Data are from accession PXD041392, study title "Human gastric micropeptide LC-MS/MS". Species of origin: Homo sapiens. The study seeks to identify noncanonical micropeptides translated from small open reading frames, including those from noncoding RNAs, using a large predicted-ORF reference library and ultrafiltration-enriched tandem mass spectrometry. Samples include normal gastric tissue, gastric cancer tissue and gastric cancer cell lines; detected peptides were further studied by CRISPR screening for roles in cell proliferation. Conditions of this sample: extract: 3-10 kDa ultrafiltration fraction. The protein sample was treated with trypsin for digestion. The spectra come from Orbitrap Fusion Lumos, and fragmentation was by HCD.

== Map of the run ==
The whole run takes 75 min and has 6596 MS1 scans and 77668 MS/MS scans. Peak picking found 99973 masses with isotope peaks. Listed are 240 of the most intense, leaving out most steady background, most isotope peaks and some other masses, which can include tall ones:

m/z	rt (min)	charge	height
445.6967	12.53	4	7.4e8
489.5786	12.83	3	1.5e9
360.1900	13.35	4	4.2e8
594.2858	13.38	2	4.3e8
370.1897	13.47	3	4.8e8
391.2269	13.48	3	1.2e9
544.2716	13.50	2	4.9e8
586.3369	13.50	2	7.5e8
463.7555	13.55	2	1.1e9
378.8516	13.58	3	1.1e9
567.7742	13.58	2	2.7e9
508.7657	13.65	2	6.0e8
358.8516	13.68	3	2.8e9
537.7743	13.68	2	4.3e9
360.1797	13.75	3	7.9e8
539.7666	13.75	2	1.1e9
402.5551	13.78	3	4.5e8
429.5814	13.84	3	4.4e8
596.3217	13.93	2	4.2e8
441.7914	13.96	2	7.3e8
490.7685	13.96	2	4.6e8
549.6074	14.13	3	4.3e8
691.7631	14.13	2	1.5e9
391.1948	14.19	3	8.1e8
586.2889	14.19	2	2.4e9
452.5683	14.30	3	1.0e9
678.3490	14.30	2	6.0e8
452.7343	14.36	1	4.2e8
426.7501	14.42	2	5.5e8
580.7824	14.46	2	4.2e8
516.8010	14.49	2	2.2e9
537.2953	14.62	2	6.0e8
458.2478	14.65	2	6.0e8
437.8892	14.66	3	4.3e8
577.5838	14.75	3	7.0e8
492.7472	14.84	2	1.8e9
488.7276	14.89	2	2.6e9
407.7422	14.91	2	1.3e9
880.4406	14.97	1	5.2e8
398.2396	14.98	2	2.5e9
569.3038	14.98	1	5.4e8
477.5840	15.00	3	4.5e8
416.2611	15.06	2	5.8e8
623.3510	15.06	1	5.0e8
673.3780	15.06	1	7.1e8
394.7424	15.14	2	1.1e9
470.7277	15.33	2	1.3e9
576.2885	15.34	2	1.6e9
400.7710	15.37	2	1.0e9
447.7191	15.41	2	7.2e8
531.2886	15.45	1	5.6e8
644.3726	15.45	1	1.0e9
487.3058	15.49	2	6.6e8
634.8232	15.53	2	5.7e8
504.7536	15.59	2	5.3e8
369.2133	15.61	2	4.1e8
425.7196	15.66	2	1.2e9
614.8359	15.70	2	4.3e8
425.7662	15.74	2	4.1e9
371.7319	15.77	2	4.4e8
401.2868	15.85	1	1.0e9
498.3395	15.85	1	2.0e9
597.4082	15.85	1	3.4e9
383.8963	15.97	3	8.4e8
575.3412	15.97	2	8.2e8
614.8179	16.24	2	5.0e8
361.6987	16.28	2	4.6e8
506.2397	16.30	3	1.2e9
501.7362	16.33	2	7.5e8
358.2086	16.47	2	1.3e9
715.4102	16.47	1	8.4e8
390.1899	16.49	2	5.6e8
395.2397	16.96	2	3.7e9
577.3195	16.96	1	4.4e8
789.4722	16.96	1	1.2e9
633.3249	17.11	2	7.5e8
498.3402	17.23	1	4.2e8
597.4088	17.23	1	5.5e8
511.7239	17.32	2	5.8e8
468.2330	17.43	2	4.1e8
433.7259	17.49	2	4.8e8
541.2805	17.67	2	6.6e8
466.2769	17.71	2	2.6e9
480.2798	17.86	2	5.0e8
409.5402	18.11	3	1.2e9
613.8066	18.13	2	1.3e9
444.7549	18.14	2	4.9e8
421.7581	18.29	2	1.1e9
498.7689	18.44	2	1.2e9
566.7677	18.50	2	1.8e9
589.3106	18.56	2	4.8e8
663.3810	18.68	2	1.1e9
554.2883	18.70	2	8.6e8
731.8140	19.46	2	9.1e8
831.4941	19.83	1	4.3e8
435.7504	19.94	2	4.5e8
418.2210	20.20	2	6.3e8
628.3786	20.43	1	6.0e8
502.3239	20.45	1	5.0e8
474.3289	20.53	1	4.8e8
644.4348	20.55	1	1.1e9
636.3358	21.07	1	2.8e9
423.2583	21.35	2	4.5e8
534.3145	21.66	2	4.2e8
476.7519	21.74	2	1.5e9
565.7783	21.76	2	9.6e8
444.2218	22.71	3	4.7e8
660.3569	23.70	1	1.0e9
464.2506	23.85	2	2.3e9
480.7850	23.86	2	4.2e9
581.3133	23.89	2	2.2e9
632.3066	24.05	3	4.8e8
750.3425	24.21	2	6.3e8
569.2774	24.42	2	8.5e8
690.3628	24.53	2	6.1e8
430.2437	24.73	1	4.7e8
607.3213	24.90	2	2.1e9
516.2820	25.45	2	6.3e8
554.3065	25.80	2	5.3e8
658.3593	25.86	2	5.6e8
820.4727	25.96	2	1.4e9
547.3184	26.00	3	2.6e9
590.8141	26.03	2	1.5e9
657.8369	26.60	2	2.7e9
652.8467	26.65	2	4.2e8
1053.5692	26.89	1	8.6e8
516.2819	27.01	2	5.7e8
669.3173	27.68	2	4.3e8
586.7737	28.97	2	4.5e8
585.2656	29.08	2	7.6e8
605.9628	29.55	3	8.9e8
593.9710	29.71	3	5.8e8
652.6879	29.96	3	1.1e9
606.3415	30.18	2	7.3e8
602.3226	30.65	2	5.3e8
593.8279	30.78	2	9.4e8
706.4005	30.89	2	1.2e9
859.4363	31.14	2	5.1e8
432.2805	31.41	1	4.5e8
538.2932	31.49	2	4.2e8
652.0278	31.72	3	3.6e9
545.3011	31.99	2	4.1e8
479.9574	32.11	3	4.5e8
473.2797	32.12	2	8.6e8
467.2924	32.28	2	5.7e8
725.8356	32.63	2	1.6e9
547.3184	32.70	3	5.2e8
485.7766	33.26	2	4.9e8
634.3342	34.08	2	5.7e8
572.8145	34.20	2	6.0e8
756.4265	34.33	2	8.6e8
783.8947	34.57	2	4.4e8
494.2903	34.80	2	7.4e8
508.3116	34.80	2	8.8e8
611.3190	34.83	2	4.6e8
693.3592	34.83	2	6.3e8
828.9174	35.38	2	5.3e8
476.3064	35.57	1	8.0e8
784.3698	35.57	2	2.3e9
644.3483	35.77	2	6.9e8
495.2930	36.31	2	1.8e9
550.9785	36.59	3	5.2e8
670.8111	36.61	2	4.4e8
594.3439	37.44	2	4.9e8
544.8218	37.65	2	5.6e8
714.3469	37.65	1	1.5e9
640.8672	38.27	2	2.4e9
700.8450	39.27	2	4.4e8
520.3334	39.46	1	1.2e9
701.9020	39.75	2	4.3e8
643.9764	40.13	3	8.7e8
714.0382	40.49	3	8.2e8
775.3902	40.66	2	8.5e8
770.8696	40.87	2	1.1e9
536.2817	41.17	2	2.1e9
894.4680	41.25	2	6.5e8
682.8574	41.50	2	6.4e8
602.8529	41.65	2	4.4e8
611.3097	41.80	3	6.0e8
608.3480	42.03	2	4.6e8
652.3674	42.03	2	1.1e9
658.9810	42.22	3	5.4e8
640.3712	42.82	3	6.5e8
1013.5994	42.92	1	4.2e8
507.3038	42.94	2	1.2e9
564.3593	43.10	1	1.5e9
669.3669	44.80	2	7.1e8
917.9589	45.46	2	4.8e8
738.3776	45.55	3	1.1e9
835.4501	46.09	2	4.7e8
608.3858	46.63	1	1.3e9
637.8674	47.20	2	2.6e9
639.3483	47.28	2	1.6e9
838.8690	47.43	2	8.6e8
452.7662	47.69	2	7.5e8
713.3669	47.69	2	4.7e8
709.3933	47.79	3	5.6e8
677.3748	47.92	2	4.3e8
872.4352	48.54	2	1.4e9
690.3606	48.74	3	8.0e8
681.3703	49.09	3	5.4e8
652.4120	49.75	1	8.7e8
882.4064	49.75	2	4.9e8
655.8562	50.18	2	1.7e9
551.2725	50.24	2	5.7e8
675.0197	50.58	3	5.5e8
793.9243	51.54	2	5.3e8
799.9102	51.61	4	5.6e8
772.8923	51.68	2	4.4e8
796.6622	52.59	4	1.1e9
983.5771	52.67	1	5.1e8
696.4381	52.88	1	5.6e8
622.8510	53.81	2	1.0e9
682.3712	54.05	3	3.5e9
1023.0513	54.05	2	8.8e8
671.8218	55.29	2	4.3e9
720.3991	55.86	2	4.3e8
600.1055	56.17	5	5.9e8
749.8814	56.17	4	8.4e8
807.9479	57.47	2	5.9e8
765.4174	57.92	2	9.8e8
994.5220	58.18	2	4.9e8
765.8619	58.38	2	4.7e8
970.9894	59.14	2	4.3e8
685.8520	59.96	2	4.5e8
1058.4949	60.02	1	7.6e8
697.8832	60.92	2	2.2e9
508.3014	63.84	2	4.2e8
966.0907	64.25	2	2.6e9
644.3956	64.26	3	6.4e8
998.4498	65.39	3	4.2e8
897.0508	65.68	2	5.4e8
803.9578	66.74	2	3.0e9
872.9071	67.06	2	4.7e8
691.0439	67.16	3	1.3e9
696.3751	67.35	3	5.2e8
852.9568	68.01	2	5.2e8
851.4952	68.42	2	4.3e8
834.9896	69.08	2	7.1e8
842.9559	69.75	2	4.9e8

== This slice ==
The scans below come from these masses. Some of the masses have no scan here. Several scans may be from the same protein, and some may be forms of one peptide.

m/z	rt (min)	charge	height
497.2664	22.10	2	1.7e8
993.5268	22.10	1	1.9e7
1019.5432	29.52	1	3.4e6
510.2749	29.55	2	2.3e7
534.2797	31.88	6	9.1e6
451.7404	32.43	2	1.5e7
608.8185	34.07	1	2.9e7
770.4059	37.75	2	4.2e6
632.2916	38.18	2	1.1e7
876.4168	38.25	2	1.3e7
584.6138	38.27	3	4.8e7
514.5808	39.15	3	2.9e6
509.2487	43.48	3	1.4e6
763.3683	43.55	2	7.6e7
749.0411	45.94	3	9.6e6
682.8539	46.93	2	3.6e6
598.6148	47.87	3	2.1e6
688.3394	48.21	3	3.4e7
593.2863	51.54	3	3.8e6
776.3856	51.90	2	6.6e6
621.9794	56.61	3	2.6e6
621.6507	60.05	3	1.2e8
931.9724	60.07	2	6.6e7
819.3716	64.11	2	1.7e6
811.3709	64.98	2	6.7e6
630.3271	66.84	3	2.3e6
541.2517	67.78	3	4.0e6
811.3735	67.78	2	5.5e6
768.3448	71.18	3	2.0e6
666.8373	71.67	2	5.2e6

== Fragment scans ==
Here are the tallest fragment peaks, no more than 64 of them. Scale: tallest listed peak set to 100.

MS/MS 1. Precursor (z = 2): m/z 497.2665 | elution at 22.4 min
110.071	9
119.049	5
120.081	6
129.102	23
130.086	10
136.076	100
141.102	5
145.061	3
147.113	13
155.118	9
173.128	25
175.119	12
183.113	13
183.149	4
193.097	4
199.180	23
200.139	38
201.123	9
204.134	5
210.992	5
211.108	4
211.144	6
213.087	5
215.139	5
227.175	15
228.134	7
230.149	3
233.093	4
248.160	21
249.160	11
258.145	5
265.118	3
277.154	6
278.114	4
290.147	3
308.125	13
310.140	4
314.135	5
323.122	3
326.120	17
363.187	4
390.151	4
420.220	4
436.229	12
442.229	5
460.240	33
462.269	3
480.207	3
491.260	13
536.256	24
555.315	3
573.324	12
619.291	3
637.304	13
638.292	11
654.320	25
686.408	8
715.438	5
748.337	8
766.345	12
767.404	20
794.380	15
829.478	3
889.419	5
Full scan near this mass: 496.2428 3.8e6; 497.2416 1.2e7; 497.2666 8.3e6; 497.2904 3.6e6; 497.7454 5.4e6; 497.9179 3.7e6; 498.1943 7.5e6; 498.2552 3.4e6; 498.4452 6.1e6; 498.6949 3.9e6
Interpreted peaks: 147.113 [y1] | 248.160 [y2] | 363.187 [y3] | 460.240 [y4] | 573.324 [y5] | 686.408 [y6] | 145.061 [b2] | 308.125 [b3] | 129.102 [y1-H2O] | 130.086 [y1-NH3] | 230.149 [y2-H2O] | 442.229 [y4-H2O] | 555.315 [y5-H2O] | 314.135 [int PDT] | 136.076 [imm(Y)]
Matches:
1) SGYLLPDTK, probability 0.99
From: Endoplasmin (HSP90B1, P14625)

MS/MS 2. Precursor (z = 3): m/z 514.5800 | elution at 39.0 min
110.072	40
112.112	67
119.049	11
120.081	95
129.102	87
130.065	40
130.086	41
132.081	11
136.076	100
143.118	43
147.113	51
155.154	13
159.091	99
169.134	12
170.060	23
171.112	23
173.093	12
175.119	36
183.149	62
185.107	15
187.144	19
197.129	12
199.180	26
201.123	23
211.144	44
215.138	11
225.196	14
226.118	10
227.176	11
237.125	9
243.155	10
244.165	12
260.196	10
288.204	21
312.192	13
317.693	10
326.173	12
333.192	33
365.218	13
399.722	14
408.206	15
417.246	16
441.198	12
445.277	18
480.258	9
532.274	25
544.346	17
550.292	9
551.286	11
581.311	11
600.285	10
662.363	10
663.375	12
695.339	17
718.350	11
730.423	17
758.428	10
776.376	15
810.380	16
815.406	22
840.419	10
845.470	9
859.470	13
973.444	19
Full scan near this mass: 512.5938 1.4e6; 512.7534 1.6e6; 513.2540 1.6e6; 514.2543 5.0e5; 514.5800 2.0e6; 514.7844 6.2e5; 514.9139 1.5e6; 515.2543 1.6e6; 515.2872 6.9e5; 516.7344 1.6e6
Interpreted peaks: 147.113 [y1] | 333.192 [y2] | 480.258 [y3] | 581.311 [y4] | 810.380 [y6] | 973.444 [y7] | 211.144 [b2] | 326.173 [b3] | 441.198 [b4] | 129.102 [y1-H2O] | 130.086 [y1-NH3] | 551.286 [b5-H2O] | 112.112 [a1] | 183.149 [a2] | 120.081 [imm(F)] | 136.076 [imm(Y)] | 159.091 [imm(W)]
Matches:
1) [Delta:H(2)C(2)]-IADDKYNDTFWK, probability 0.85
From: Endoplasmin (HSP90B1, P14625)

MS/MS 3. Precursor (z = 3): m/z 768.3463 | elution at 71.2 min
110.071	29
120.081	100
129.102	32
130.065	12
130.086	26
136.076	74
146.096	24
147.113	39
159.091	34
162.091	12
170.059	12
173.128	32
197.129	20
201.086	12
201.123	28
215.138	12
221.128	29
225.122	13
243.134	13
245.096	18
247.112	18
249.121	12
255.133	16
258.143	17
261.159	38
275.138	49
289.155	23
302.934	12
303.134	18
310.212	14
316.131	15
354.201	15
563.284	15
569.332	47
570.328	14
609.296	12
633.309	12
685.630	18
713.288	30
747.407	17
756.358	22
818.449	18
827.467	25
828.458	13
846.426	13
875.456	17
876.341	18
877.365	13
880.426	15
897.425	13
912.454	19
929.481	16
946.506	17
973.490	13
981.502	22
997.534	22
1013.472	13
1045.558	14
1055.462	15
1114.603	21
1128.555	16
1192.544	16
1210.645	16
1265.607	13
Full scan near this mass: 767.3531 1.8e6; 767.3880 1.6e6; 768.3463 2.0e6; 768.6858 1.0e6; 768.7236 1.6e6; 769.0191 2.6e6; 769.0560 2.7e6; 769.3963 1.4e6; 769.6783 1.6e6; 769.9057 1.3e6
Interpreted peaks: 147.113 [y1] | 880.426 [y8] | 981.502 [y9] | 1128.555 [y10] | 1265.607 [y11] | 633.309 [y11^2] | 129.102 [y1-H2O] | 130.086 [y1-NH3] | 316.131 [int PM[Oxidation]A] | 110.071 [imm(H)] | 120.081 [imm(F)] | 136.076 [imm(Y)]
Matches:
1) ESDDPM[Oxidation]AYIHFTAEGEVTFK, probability 0.90
From: Endoplasmin (HSP90B1, P14625)

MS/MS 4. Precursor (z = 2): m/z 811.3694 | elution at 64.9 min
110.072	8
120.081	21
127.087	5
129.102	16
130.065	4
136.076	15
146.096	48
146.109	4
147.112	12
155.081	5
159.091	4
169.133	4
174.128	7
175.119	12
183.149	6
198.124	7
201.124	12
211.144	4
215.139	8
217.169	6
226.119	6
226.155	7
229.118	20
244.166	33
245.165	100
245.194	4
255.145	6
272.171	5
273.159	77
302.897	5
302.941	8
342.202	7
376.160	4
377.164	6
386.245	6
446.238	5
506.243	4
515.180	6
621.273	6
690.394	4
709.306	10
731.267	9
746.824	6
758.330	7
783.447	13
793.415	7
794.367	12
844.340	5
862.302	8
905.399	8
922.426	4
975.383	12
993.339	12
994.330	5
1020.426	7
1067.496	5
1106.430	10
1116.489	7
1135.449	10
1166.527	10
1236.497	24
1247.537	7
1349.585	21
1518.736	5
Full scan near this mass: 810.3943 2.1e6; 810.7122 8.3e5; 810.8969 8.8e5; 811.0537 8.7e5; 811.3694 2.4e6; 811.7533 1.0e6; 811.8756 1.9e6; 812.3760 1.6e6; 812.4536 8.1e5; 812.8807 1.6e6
Interpreted peaks: 147.112 [y1] | 244.166 [y2] | 506.243 [y4] | 621.273 [y5] | 758.330 [y6] | 905.399 [y7] | 1020.426 [y8] | 1135.449 [y9] | 1236.497 [y10] | 1349.585 [y11] | 273.159 [b2] | 386.245 [b3] | 1116.489 [b9] | 1247.537 [b10] | 129.102 [y1-H2O] | 226.155 [y2-H2O] | 245.165 [a2] | 215.139 [int IT] | 110.072 [imm(H)] | 120.081 [imm(F)]
Matches:
1) [Delta:H(2)C(2)]-VFITDDFHDMMPK, probability 0.70
From: Endoplasmin (HSP90B1, P14625), if the peptide is right

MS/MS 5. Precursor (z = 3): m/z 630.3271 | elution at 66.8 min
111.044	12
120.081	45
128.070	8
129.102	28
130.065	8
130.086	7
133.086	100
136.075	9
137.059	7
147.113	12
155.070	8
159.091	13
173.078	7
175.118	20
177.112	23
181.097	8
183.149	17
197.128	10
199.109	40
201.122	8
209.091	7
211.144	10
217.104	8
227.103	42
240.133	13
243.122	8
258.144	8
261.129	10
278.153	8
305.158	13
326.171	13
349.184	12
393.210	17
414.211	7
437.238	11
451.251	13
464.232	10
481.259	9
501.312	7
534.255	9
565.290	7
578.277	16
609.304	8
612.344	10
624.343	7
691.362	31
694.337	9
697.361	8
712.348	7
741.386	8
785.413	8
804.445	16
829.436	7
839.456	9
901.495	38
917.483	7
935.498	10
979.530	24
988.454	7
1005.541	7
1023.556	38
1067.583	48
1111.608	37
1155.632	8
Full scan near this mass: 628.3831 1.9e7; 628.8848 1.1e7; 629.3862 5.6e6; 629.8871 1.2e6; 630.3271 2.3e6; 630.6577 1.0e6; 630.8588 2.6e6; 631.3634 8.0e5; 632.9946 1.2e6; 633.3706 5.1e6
Interpreted peaks: 147.113 [y1] | 278.153 [y2] | 464.232 [y3] | 578.277 [y4] | 691.362 [y5] | 804.445 [y6] | 901.495 [y7] | 451.251 [y7^2] | 227.103 [b2] | 326.171 [b3] | 712.348 [b6] | 988.454 [b8] | 129.102 [y1-H2O] | 130.086 [y1-NH3] | 261.129 [y2-NH3] | 209.091 [b2-H2O] | 694.337 [b6-H2O] | 534.255 [b9-H2O^2] | 128.070 [a1] | 199.109 [a2] | 414.211 [int LNW] | 120.081 [imm(F)] | 159.091 [imm(W)]
Matches:
1) [Delta:H(2)C(2)]-EAVEKEFEPLLNWMK, probability 0.90
From: Endoplasmin (HSP90B1, P14625)

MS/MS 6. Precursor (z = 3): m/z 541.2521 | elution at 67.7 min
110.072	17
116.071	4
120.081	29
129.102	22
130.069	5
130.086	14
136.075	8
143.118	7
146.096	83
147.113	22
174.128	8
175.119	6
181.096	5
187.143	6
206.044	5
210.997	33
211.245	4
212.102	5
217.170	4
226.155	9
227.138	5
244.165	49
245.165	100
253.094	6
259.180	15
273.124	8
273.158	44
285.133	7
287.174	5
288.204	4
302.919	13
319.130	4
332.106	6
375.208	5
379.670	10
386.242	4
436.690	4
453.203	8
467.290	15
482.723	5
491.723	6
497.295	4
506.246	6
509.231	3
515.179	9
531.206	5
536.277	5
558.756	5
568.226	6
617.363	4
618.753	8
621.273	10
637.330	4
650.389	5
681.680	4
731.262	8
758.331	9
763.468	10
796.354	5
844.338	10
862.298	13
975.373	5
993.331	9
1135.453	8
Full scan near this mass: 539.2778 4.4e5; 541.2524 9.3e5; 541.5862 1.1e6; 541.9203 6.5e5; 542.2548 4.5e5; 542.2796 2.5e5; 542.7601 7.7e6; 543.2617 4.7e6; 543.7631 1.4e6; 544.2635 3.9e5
Interpreted peaks: 147.113 [y1] | 244.165 [y2] | 375.208 [y3] | 506.246 [y4] | 621.273 [y5] | 758.331 [y6] | 379.670 [y6^2] | 453.203 [y7^2] | 1135.453 [y9] | 568.226 [y9^2] | 618.753 [y10^2] | 273.158 [b2] | 386.242 [b3] | 558.756 [b9^2] | 129.102 [y1-H2O] | 130.086 [y1-NH3] | 226.155 [y2-H2O] | 227.138 [y2-NH3] | 245.165 [a2] | 253.094 [int HD] | 285.133 [int FH] | 332.106 [int TDD] | 110.072 [imm(H)] | 120.081 [imm(F)]
Matches:
1) [Delta:H(2)C(2)]-VFITDDFHDMMPK, probability 0.85
From: Endoplasmin (HSP90B1, P14625)

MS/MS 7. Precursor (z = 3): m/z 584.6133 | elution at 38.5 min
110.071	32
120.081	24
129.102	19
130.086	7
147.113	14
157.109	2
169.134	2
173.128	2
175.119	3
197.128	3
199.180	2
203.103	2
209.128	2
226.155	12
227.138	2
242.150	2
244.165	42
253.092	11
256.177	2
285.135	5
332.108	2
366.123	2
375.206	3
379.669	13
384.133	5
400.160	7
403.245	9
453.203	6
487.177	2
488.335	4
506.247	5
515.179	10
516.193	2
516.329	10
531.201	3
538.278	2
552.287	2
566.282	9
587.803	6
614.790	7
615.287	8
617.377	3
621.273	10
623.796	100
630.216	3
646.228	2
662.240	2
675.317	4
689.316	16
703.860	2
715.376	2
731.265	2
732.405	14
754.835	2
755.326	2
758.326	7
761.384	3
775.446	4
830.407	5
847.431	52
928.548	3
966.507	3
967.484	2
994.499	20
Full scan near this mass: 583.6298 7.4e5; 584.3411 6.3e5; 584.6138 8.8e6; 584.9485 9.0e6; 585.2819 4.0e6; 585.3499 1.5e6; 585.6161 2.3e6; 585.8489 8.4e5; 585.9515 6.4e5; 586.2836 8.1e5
Compared with scan 6, the neutral mass is about 130.08 Da heavier. Recurring here: scan 6's y1, y2, y3, y4, y5, y6, y6^2 and y7^2. Moved by the same mass, divided by the ion's charge: that scan's b2 to 403.245 (b3 here), b3 to 516.329 (b4 here), b9^2 to 623.796 (b10^2 here).
Interpreted peaks: 147.113 [y1] | 244.165 [y2] | 375.206 [y3] | 506.247 [y4] | 621.273 [y5] | 758.326 [y6] | 379.669 [y6^2] | 453.203 [y7^2] | 256.177 [b2] | 403.245 [b3] | 516.329 [b4] | 617.377 [b5] | 732.405 [b6] | 847.431 [b7] | 994.499 [b8] | 566.282 [b9^2] | 623.796 [b10^2] | 689.316 [b11^2] | 754.835 [b12^2] | 129.102 [y1-H2O] | 130.086 [y1-NH3] | 226.155 [y2-H2O] | 227.138 [y2-NH3] | 120.081 [b2-NH3^2] | 715.376 [b6-NH3] | 830.407 [b7-NH3] | 614.790 [b10-H2O^2] | 615.287 [b10-NH3^2] | 488.335 [a4] | 966.507 [a8] | 253.092 [int HD] | 285.135 [int FH] | 332.108 [int TDD] | 384.133 [int HDM] | 400.160 [int DFH] | 531.201 [int FHDM] | 110.071 [imm(H)]
Matches:
1) RVFITDDFHDMMPK, probability 0.99
From: Endoplasmin (HSP90B1, P14625)

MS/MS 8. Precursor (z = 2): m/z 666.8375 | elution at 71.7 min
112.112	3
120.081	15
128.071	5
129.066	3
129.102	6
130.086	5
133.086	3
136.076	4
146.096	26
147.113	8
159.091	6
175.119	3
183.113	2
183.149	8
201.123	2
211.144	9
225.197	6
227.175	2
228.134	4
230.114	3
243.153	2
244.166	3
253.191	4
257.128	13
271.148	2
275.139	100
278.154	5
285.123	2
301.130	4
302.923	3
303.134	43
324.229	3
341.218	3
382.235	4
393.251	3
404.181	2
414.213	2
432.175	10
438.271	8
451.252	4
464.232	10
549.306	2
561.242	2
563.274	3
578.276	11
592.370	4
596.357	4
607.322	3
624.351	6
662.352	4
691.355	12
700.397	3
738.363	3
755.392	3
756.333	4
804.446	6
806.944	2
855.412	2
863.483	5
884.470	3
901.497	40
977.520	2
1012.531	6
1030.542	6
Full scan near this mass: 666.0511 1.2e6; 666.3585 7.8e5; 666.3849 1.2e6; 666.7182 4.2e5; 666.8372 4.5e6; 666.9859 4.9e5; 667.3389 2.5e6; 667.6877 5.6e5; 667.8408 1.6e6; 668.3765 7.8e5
Relative to scan 5, this peptide measures about 556.30 Da lighter. Recurring here: that scan's y1, y2, y3, y4, y5, y6, y7 and y7^2.
Interpreted peaks: 147.113 [y1] | 278.154 [y2] | 464.232 [y3] | 578.276 [y4] | 691.355 [y5] | 804.446 [y6] | 901.497 [y7] | 451.252 [y7^2] | 1030.542 [y8] | 303.134 [b2] | 432.175 [b3] | 755.392 [b6] | 129.102 [y1-H2O] | 130.086 [y1-NH3] | 561.242 [y4-NH3] | 884.470 [y7-NH3] | 1012.531 [y8-H2O] | 285.123 [b2-H2O] | 128.071 [a1] | 275.139 [a2] | 404.181 [a3] | 183.149 [int PL-CO] | 211.144 [int PL] | 227.175 [int LL] | 228.134 [int LN] | 301.130 [int NW] | 324.229 [int PLL] | 341.218 [int LLN] | 414.213 [int LNW] | 438.271 [int PLLN] | 624.351 [int PLLNW] | 120.081 [imm(F)] | 159.091 [imm(W)]
Matches:
1) [Delta:H(2)C(2)]-EFEPLLNWMK, probability 0.85
From: Endoplasmin (HSP90B1, P14625)

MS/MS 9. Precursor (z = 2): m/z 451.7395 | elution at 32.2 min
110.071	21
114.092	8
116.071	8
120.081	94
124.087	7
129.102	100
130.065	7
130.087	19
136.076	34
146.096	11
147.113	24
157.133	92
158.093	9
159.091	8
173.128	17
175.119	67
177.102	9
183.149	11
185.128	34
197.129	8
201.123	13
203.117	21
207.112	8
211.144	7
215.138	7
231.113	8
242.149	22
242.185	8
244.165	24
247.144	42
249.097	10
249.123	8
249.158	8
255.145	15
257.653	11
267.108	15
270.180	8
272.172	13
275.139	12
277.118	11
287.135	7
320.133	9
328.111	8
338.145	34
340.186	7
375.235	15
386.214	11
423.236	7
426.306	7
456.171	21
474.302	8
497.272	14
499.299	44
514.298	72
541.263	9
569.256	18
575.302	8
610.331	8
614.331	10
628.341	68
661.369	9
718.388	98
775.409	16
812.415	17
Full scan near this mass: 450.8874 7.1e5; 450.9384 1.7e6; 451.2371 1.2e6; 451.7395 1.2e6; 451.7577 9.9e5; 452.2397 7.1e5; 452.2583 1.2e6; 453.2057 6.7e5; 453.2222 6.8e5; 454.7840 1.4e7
Interpreted peaks: 175.119 [y1] | 272.172 [y2] | 386.214 [y3] | 499.299 [y4] | 628.341 [y5] | 775.409 [y6] | 275.139 [b2] | 158.093 [y1-NH3] | 255.145 [y2-NH3] | 610.331 [y5-H2O] | 247.144 [a2] | 120.081 [imm(F)]
Matches:
1) [Delta:H(2)C(2)]-TFEINPR, probability 0.85
From: Endoplasmin (HSP90B1, P14625) (or a close relative)

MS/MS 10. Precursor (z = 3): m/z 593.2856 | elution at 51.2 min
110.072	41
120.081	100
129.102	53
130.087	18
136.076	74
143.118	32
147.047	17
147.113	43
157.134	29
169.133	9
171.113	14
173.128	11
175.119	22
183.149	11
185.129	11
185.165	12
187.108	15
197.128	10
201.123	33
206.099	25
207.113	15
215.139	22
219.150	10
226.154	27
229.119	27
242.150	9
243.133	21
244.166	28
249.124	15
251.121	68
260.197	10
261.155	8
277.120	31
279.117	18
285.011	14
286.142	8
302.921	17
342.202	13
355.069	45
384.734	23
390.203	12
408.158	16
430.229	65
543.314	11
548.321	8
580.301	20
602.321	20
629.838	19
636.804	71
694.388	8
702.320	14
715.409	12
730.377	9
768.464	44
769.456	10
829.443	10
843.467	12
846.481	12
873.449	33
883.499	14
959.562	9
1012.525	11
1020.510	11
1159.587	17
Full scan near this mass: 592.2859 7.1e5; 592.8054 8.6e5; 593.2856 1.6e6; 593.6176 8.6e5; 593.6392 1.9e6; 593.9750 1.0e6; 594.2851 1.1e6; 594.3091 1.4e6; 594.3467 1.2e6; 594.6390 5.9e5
Interpreted peaks: 147.113 [y1] | 244.166 [y2] | 873.449 [b7] | 1020.510 [b8] | 636.804 [b10^2] | 702.320 [b11^2] | 129.102 [y1-H2O] | 130.087 [y1-NH3] | 226.154 [y2-H2O] | 110.072 [imm(H)] | 120.081 [imm(F)]
Matches:
1) [Delta:H(2)C(2)]-RVFITDDFHDMMPK, probability 0.35
From: Endoplasmin (HSP90B1, P14625), if the peptide is right

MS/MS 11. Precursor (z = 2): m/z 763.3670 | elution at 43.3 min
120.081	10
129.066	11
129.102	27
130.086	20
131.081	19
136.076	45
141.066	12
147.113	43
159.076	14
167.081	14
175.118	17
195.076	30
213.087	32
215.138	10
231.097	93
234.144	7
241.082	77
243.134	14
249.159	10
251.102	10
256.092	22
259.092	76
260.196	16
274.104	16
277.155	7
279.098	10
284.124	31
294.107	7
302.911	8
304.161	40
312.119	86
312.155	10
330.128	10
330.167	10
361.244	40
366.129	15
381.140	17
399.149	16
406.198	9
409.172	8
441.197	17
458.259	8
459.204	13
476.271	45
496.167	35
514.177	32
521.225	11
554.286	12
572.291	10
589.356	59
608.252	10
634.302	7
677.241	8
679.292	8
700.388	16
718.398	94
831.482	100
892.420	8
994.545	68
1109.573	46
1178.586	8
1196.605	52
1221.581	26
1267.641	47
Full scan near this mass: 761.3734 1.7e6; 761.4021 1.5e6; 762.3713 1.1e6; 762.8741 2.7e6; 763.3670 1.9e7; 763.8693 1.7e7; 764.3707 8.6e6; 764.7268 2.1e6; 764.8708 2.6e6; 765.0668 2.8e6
Interpreted peaks: 147.113 [y1] | 260.196 [y2] | 361.244 [y3] | 476.271 [y4] | 589.356 [y5] | 718.398 [y6] | 831.482 [y7] | 994.545 [y8] | 1109.573 [y9] | 1196.605 [y10] | 1267.641 [y11] | 259.092 [b2] | 330.128 [b3] | 129.102 [y1-H2O] | 130.086 [y1-NH3] | 458.259 [y4-H2O] | 700.388 [y6-H2O] | 1178.586 [y10-H2O] | 241.082 [b2-H2O] | 312.119 [b3-H2O] | 399.149 [b4-H2O] | 514.177 [b5-H2O] | 677.241 [b6-H2O] | 231.097 [a2] | 131.081 [int AS-CO] | 141.066 [int AS-H2O] | 159.076 [int AS] | 215.138 [int TI] | 243.134 [int LE] | 249.159 [int YL-CO] | 251.102 [int DY-CO] | 256.092 [int ASD-H2O] | 274.104 [int ASD] | 277.155 [int YL] | 279.098 [int DY] | 312.155 [int LDT-H2O] | 330.167 [int LDT] | 366.129 [int SDY] | 406.198 [int YLE] | 521.225 [int DYLE] | 136.076 [imm(Y)]
Matches:
1) EEASDYLELDTIK, probability 0.99
From: Endoplasmin (HSP90B1, P14625)

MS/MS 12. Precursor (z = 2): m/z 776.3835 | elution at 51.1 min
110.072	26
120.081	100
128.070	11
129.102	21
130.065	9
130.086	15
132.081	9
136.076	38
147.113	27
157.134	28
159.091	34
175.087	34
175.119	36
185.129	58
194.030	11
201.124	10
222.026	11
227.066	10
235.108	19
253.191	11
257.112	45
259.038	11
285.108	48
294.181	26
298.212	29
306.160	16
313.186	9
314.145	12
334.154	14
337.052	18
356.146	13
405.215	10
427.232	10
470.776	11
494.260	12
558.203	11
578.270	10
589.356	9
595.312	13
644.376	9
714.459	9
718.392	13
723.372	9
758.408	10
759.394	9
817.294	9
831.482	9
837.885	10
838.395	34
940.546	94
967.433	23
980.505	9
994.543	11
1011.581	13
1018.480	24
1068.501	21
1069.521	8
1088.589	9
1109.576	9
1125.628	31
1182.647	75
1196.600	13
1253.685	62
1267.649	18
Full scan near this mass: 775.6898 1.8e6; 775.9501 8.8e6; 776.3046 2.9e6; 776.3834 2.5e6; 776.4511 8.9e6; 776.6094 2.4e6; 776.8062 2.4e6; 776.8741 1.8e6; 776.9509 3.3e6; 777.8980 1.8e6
Against scan 11, the neutral mass is about 26.03 Da heavier. The peaks in common include scan 11's y1, y5, y6, y7, y8, y9, y10 and y11.
Interpreted peaks: 147.113 [y1] | 589.356 [y5] | 718.392 [y6] | 831.482 [y7] | 994.543 [y8] | 1109.576 [y9] | 1196.600 [y10] | 1267.649 [y11] | 285.108 [b2] | 356.146 [b3] | 558.203 [b5] | 129.102 [y1-H2O] | 130.086 [y1-NH3] | 128.070 [a1] | 257.112 [a2] | 136.076 [imm(Y)]
Matches:
1) [Delta:H(2)C(2)]-EEASDYLELDTIK, probability 0.85
From: Endoplasmin (HSP90B1, P14625)

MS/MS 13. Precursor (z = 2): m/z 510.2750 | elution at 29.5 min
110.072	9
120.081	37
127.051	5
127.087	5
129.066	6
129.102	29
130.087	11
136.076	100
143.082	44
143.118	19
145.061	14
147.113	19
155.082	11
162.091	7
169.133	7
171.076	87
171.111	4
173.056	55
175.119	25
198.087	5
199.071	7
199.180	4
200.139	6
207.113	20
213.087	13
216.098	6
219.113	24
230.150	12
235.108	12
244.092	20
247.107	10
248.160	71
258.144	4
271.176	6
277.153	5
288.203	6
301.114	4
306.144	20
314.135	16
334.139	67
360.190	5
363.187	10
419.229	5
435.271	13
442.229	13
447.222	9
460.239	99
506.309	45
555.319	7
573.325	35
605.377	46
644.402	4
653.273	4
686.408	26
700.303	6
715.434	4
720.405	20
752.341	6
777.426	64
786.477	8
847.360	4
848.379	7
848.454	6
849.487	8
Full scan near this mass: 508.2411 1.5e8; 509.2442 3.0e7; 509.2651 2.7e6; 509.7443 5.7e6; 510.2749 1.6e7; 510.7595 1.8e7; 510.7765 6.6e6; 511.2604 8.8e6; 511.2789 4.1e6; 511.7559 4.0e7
Compared with scan 1, this peptide measures about 26.02 Da heavier. The peaks in common include that scan's y1, y2, y3, y4, y5 and y6. Moved by the same mass: scan 1's b2 to 171.076, b3 to 334.139.
Interpreted peaks: 147.113 [y1] | 248.160 [y2] | 363.187 [y3] | 460.239 [y4] | 573.325 [y5] | 686.408 [y6] | 171.076 [b2] | 334.139 [b3] | 447.222 [b4] | 129.102 [y1-H2O] | 130.087 [y1-NH3] | 230.150 [y2-H2O] | 442.229 [y4-H2O] | 555.319 [y5-H2O] | 143.082 [a2] | 306.144 [a3] | 419.229 [a4] | 213.087 [int PD] | 277.153 [int YL] | 314.135 [int PDT] | 136.076 [imm(Y)]
Matches:
1) [Delta:H(2)C(2)]-SGYLLPDTK, probability 0.85
From: Endoplasmin (HSP90B1, P14625)

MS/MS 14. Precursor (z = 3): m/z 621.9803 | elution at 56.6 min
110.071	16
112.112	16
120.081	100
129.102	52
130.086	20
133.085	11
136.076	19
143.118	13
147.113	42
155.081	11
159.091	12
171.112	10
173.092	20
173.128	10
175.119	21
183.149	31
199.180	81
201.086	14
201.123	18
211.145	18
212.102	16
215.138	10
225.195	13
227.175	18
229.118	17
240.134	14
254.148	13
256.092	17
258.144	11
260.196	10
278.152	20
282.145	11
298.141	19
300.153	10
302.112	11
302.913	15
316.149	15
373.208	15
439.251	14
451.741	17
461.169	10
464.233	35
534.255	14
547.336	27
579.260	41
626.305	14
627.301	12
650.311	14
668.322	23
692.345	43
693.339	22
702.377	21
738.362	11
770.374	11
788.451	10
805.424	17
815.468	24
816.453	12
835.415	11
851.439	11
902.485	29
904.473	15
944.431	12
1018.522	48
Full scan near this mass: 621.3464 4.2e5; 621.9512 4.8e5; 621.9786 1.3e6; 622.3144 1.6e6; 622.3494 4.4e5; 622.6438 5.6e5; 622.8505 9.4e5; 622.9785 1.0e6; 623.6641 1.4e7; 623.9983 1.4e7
Relative to scan 5, this peptide measures about 25.04 Da lighter. Recurring here: scan 5's y1, y2 and y3.
Interpreted peaks: 147.113 [y1] | 278.152 [y2] | 464.233 [y3] | 579.260 [y4] | 692.345 [y5] | 805.424 [y6] | 902.485 [y7] | 451.741 [y7^2] | 201.086 [b2] | 300.153 [b3] | 129.102 [y1-H2O] | 130.086 [y1-NH3] | 282.145 [b3-H2O] | 668.322 [b6-H2O] | 944.431 [b8-H2O] | 173.092 [a2] | 439.251 [int PLLN[Deamidated]] | 534.255 [int EKEF] | 120.081 [imm(F)] | 159.091 [imm(W)]
Matches:
1) EAVEKEFEPLLN[Deamidated]WMK, probability 0.99
From: Endoplasmin (HSP90B1, P14625)

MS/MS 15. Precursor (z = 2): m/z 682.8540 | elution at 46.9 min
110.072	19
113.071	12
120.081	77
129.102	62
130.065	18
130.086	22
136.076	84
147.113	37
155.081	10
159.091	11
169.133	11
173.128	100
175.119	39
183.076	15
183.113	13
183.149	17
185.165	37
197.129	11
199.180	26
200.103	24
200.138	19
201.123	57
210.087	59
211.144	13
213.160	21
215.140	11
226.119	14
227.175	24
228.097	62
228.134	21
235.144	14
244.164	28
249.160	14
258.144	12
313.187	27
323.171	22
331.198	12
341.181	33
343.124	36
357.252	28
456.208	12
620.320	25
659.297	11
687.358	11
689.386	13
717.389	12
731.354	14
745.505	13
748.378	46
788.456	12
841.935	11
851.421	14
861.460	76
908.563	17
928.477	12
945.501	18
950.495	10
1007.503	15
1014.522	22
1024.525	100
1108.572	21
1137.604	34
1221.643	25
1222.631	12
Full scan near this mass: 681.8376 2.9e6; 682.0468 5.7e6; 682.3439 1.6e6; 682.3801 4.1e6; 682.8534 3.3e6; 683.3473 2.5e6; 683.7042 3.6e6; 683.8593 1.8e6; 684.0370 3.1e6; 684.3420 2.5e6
Interpreted peaks: 175.119 [y1] | 620.320 [y5] | 748.378 [y6] | 861.460 [y7] | 1024.525 [y8] | 1137.604 [y9] | 228.097 [b2] | 341.181 [b3] | 731.354 [y6-NH3] | 1007.503 [y8-NH3] | 210.087 [b2-H2O] | 323.171 [b3-H2O] | 113.071 [a1] | 200.103 [a2] | 313.187 [a3] | 136.076 [imm(Y)]
Matches:
1) [Delta:H(2)C(2)]-NSLYLQMNSLR, probability 0.85
From: Immunoglobulin heavy variable 3-7 (IGHV3-7, P01780) (or a close relative)

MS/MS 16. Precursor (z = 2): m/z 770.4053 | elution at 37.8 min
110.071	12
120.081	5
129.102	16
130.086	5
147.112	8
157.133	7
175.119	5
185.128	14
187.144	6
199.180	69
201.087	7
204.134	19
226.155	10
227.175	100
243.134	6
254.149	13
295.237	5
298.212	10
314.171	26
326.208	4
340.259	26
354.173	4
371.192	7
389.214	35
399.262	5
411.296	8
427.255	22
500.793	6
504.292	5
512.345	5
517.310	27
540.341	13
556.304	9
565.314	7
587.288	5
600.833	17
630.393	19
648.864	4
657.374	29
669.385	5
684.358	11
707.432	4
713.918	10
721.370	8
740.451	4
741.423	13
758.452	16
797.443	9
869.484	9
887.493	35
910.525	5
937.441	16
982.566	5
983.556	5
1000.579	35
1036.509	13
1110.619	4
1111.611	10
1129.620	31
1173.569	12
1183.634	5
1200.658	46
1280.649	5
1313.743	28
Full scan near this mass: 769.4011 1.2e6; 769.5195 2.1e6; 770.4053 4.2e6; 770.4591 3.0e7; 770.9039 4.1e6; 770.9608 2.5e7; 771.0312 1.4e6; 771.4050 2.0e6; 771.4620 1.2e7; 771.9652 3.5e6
Interpreted peaks: 175.119 [y1] | 721.370 [y7] | 937.441 [y9] | 1036.509 [y10] | 1173.569 [y11] | 587.288 [y11^2] | 254.149 [b2] | 504.292 [b4] | 226.155 [a2] | 110.071 [imm(H)]
Matches:
1) [Delta:H(2)C(2)]-NLLHVTDTGVGMTR, probability 0.30
From: Endoplasmin (HSP90B1, P14625), if the peptide is right

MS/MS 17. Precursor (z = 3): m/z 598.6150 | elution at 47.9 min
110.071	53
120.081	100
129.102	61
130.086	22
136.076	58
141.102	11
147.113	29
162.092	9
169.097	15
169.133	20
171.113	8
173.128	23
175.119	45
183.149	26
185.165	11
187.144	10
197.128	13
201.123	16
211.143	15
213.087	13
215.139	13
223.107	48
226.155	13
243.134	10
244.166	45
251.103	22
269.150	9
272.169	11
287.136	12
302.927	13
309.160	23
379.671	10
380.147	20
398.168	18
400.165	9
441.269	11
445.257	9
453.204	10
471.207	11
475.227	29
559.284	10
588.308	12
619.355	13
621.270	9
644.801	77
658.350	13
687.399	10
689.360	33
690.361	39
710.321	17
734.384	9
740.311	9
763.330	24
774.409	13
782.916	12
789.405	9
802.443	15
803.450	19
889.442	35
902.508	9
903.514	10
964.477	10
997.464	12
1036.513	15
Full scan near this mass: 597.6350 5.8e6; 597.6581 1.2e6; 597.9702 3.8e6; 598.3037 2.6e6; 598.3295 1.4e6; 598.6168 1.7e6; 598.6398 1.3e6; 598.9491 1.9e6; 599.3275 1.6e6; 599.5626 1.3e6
Relative to scan 7, the neutral mass is about 42.01 Da heavier. The peaks in common include that scan's y1, y2, y5, y6^2 and y7^2. Shifted by that mass, divided by the ion's charge: that scan's b3 to 445.257, b6 to 774.409, b7 to 889.442, b8 to 1036.513, b10^2 to 644.801.
Interpreted peaks: 147.113 [y1] | 244.166 [y2] | 621.270 [y5] | 379.671 [y6^2] | 453.204 [y7^2] | 445.257 [b3] | 774.409 [b6] | 889.442 [b7] | 1036.513 [b8] | 644.801 [b10^2] | 710.321 [b11^2] | 129.102 [y1-H2O] | 130.086 [y1-NH3] | 226.155 [y2-H2O] | 110.071 [imm(H)] | 120.081 [imm(F)]
Matches:
1) [Acetyl]-RVFITDDFHDMMPK, probability 0.75
From: Endoplasmin (HSP90B1, P14625), if the peptide is right

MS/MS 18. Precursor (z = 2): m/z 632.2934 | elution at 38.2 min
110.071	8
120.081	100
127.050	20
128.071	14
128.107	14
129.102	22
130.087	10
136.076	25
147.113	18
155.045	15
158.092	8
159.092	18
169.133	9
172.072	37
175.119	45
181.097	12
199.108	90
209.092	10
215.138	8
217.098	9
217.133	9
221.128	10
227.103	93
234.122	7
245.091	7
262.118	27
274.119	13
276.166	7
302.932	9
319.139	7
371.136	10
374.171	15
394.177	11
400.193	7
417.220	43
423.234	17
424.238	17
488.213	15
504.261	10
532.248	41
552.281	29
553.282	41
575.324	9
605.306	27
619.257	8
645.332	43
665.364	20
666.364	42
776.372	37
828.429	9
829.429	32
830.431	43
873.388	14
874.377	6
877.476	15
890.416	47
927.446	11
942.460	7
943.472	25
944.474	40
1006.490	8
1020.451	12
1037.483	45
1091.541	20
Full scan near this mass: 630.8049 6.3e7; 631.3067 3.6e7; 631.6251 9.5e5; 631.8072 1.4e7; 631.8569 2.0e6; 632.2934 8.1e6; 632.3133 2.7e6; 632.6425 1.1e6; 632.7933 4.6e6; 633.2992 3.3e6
Interpreted peaks: 175.119 [y1] | 417.220 [y3] | 532.248 [y4] | 645.332 [y5] | 776.372 [y6] | 890.416 [y7] | 1037.483 [y8] | 227.103 [b2] | 374.171 [b3] | 488.213 [b4] | 619.257 [b5] | 158.092 [y1-NH3] | 400.193 [y3-NH3] | 873.388 [y7-NH3] | 1020.451 [y8-NH3] | 209.092 [b2-H2O] | 128.071 [a1] | 199.108 [a2] | 234.122 [int FN-CO] | 262.118 [int FN] | 120.081 [imm(F)]
Matches:
1) [Delta:H(2)C(2)]-EAFNMIDQNR, probability 0.90
From: Myosin regulatory light polypeptide 9 (MYL9, P24844) (or a close relative)

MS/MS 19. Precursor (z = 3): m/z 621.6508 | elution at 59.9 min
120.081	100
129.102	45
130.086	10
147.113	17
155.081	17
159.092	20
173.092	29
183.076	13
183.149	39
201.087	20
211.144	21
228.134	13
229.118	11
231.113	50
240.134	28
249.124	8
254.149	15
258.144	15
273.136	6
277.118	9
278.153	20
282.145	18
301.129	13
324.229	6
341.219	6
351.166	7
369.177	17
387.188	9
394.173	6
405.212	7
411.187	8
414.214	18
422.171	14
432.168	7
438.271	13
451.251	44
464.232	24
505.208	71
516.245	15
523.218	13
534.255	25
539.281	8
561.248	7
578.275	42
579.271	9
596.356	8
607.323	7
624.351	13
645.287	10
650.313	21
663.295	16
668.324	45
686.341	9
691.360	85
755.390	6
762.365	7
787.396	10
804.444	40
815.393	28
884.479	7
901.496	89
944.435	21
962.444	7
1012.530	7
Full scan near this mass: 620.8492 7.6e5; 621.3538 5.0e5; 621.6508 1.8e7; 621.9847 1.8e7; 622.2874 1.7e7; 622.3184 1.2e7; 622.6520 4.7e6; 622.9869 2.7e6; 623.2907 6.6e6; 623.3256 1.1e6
Relative to scan 14, this peptide measures about 0.99 Da lighter. Shared peaks include that scan's b2, y1, y2 and y3. Moved by the same mass, divided by the ion's charge: that scan's y4 to 578.275, y5 to 691.360, y6 to 804.444, y7 to 901.496, y7^2 to 451.251.
Interpreted peaks: 147.113 [y1] | 278.153 [y2] | 464.232 [y3] | 578.275 [y4] | 691.360 [y5] | 804.444 [y6] | 901.496 [y7] | 451.251 [y7^2] | 201.087 [b2] | 686.341 [b6] | 962.444 [b8] | 129.102 [y1-H2O] | 130.086 [y1-NH3] | 561.248 [y4-NH3] | 1012.530 [y8-H2O] | 183.076 [b2-H2O] | 282.145 [b3-H2O] | 411.187 [b4-H2O] | 539.281 [b5-H2O] | 668.324 [b6-H2O] | 815.393 [b7-H2O] | 944.435 [b8-H2O] | 173.092 [a2] | 183.149 [int PL-CO] | 211.144 [int PL] | 228.134 [int LN] | 229.118 [int VE] | 240.134 [int EK-H2O] | 249.124 [int EF-CO] | 258.144 [int EK] | 273.136 [int NW-CO] | 277.118 [int EF] | 301.129 [int NW] | 324.229 [int PLL] | 341.219 [int LLN] | 369.177 [int EKE-H2O] | 387.188 [int EKE] | 405.212 [int KEF] | 414.214 [int LNW] | 432.168 [int NWM] | 438.271 [int PLLN] | 534.255 [int EKEF] | 624.351 [int PLLNW] | 755.390 [int PLLNWM] | 120.081 [imm(F)] | 159.092 [imm(W)]
Matches:
1) EAVEKEFEPLLNWMK, probability 0.99
From: Endoplasmin (HSP90B1, P14625)

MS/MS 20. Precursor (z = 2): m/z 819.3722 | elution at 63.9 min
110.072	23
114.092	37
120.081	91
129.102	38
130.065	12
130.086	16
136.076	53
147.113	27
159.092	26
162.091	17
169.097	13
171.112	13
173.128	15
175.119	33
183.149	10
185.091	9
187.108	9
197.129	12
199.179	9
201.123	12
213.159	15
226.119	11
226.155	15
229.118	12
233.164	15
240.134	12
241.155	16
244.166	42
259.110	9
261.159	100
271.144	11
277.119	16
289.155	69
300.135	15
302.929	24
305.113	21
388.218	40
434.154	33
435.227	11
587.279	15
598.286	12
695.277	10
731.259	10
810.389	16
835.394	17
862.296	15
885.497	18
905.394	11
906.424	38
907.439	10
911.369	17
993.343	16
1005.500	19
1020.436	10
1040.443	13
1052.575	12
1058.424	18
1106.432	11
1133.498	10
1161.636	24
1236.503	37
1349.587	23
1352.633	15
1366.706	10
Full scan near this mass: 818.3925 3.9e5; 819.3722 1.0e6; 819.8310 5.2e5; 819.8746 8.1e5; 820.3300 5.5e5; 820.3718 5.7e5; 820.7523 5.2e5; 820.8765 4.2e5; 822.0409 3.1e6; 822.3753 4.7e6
Compared with scan 6, this peptide measures about 16.00 Da heavier. The peaks in common include that scan's y1 and y2. Moved by the same mass: that scan's b2 to 289.155.
Interpreted peaks: 147.113 [y1] | 244.166 [y2] | 905.394 [y7] | 1020.436 [y8] | 1236.503 [y10] | 1349.587 [y11] | 289.155 [b2] | 129.102 [y1-H2O] | 130.086 [y1-NH3] | 226.155 [y2-H2O] | 271.144 [b2-H2O] | 114.092 [a1] | 261.159 [a2] | 110.072 [imm(H)] | 120.081 [imm(F)]
Matches:
1) [Acetyl]-VFITDDFHDMMPK, probability 0.85
From: Endoplasmin (HSP90B1, P14625)

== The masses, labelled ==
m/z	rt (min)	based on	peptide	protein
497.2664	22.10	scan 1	SGYLLPDTK	HSP90B1
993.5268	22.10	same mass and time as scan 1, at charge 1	SGYLLPDTK	HSP90B1
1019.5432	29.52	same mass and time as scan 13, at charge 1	[Delta:H(2)C(2)]-SGYLLPDTK	HSP90B1
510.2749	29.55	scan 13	[Delta:H(2)C(2)]-SGYLLPDTK	HSP90B1
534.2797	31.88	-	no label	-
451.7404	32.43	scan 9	[Delta:H(2)C(2)]-TFEINPR	HSP90B1 (or a close relative)
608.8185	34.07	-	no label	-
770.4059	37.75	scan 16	[Delta:H(2)C(2)]-NLLHVTDTGVGMTR (only a guess)	HSP90B1, if the peptide is right
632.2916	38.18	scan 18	[Delta:H(2)C(2)]-EAFNMIDQNR	MYL9 (or a close relative)
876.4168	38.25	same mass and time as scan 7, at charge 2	RVFITDDFHDMMPK	HSP90B1
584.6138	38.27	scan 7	RVFITDDFHDMMPK	HSP90B1
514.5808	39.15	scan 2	[Delta:H(2)C(2)]-IADDKYNDTFWK	HSP90B1
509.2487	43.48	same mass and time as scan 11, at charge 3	EEASDYLELDTIK	HSP90B1
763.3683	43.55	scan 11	EEASDYLELDTIK	HSP90B1
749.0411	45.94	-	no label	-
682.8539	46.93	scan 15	[Delta:H(2)C(2)]-NSLYLQMNSLR	IGHV3-7 (or a close relative)
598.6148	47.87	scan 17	[Acetyl]-RVFITDDFHDMMPK (uncertain)	HSP90B1, if the peptide is right
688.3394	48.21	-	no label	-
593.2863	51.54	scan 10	[Delta:H(2)C(2)]-RVFITDDFHDMMPK (only a guess)	HSP90B1, if the peptide is right
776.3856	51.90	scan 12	[Delta:H(2)C(2)]-EEASDYLELDTIK	HSP90B1
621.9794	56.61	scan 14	EAVEKEFEPLLN[Deamidated]WMK	HSP90B1
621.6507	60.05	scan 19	EAVEKEFEPLLNWMK	HSP90B1
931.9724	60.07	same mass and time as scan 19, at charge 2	EAVEKEFEPLLNWMK	HSP90B1
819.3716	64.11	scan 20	[Acetyl]-VFITDDFHDMMPK	HSP90B1
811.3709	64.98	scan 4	[Delta:H(2)C(2)]-VFITDDFHDMMPK (uncertain)	HSP90B1, if the peptide is right
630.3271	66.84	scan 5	[Delta:H(2)C(2)]-EAVEKEFEPLLNWMK	HSP90B1
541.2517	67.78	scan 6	[Delta:H(2)C(2)]-VFITDDFHDMMPK	HSP90B1
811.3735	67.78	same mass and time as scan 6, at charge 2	[Delta:H(2)C(2)]-VFITDDFHDMMPK	HSP90B1
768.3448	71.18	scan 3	ESDDPM[Oxidation]AYIHFTAEGEVTFK	HSP90B1
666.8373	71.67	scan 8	[Delta:H(2)C(2)]-EFEPLLNWMK	HSP90B1

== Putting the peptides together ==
- Scans 1, 2, 3, 5, 6, 7, 8, 9, 11, 12, 13, 14, 19 and 20: 9 peptides of Endoplasmin (HSP90B1, P14625). These scans cover residues 253-265, 365-384, 415-428, 475-486, 609-623, 684-690 and 725-733 of its 803 residues. 1 of the peptides could also come from a close relative. Scans 4, 10, 16 and 17 may belong here too.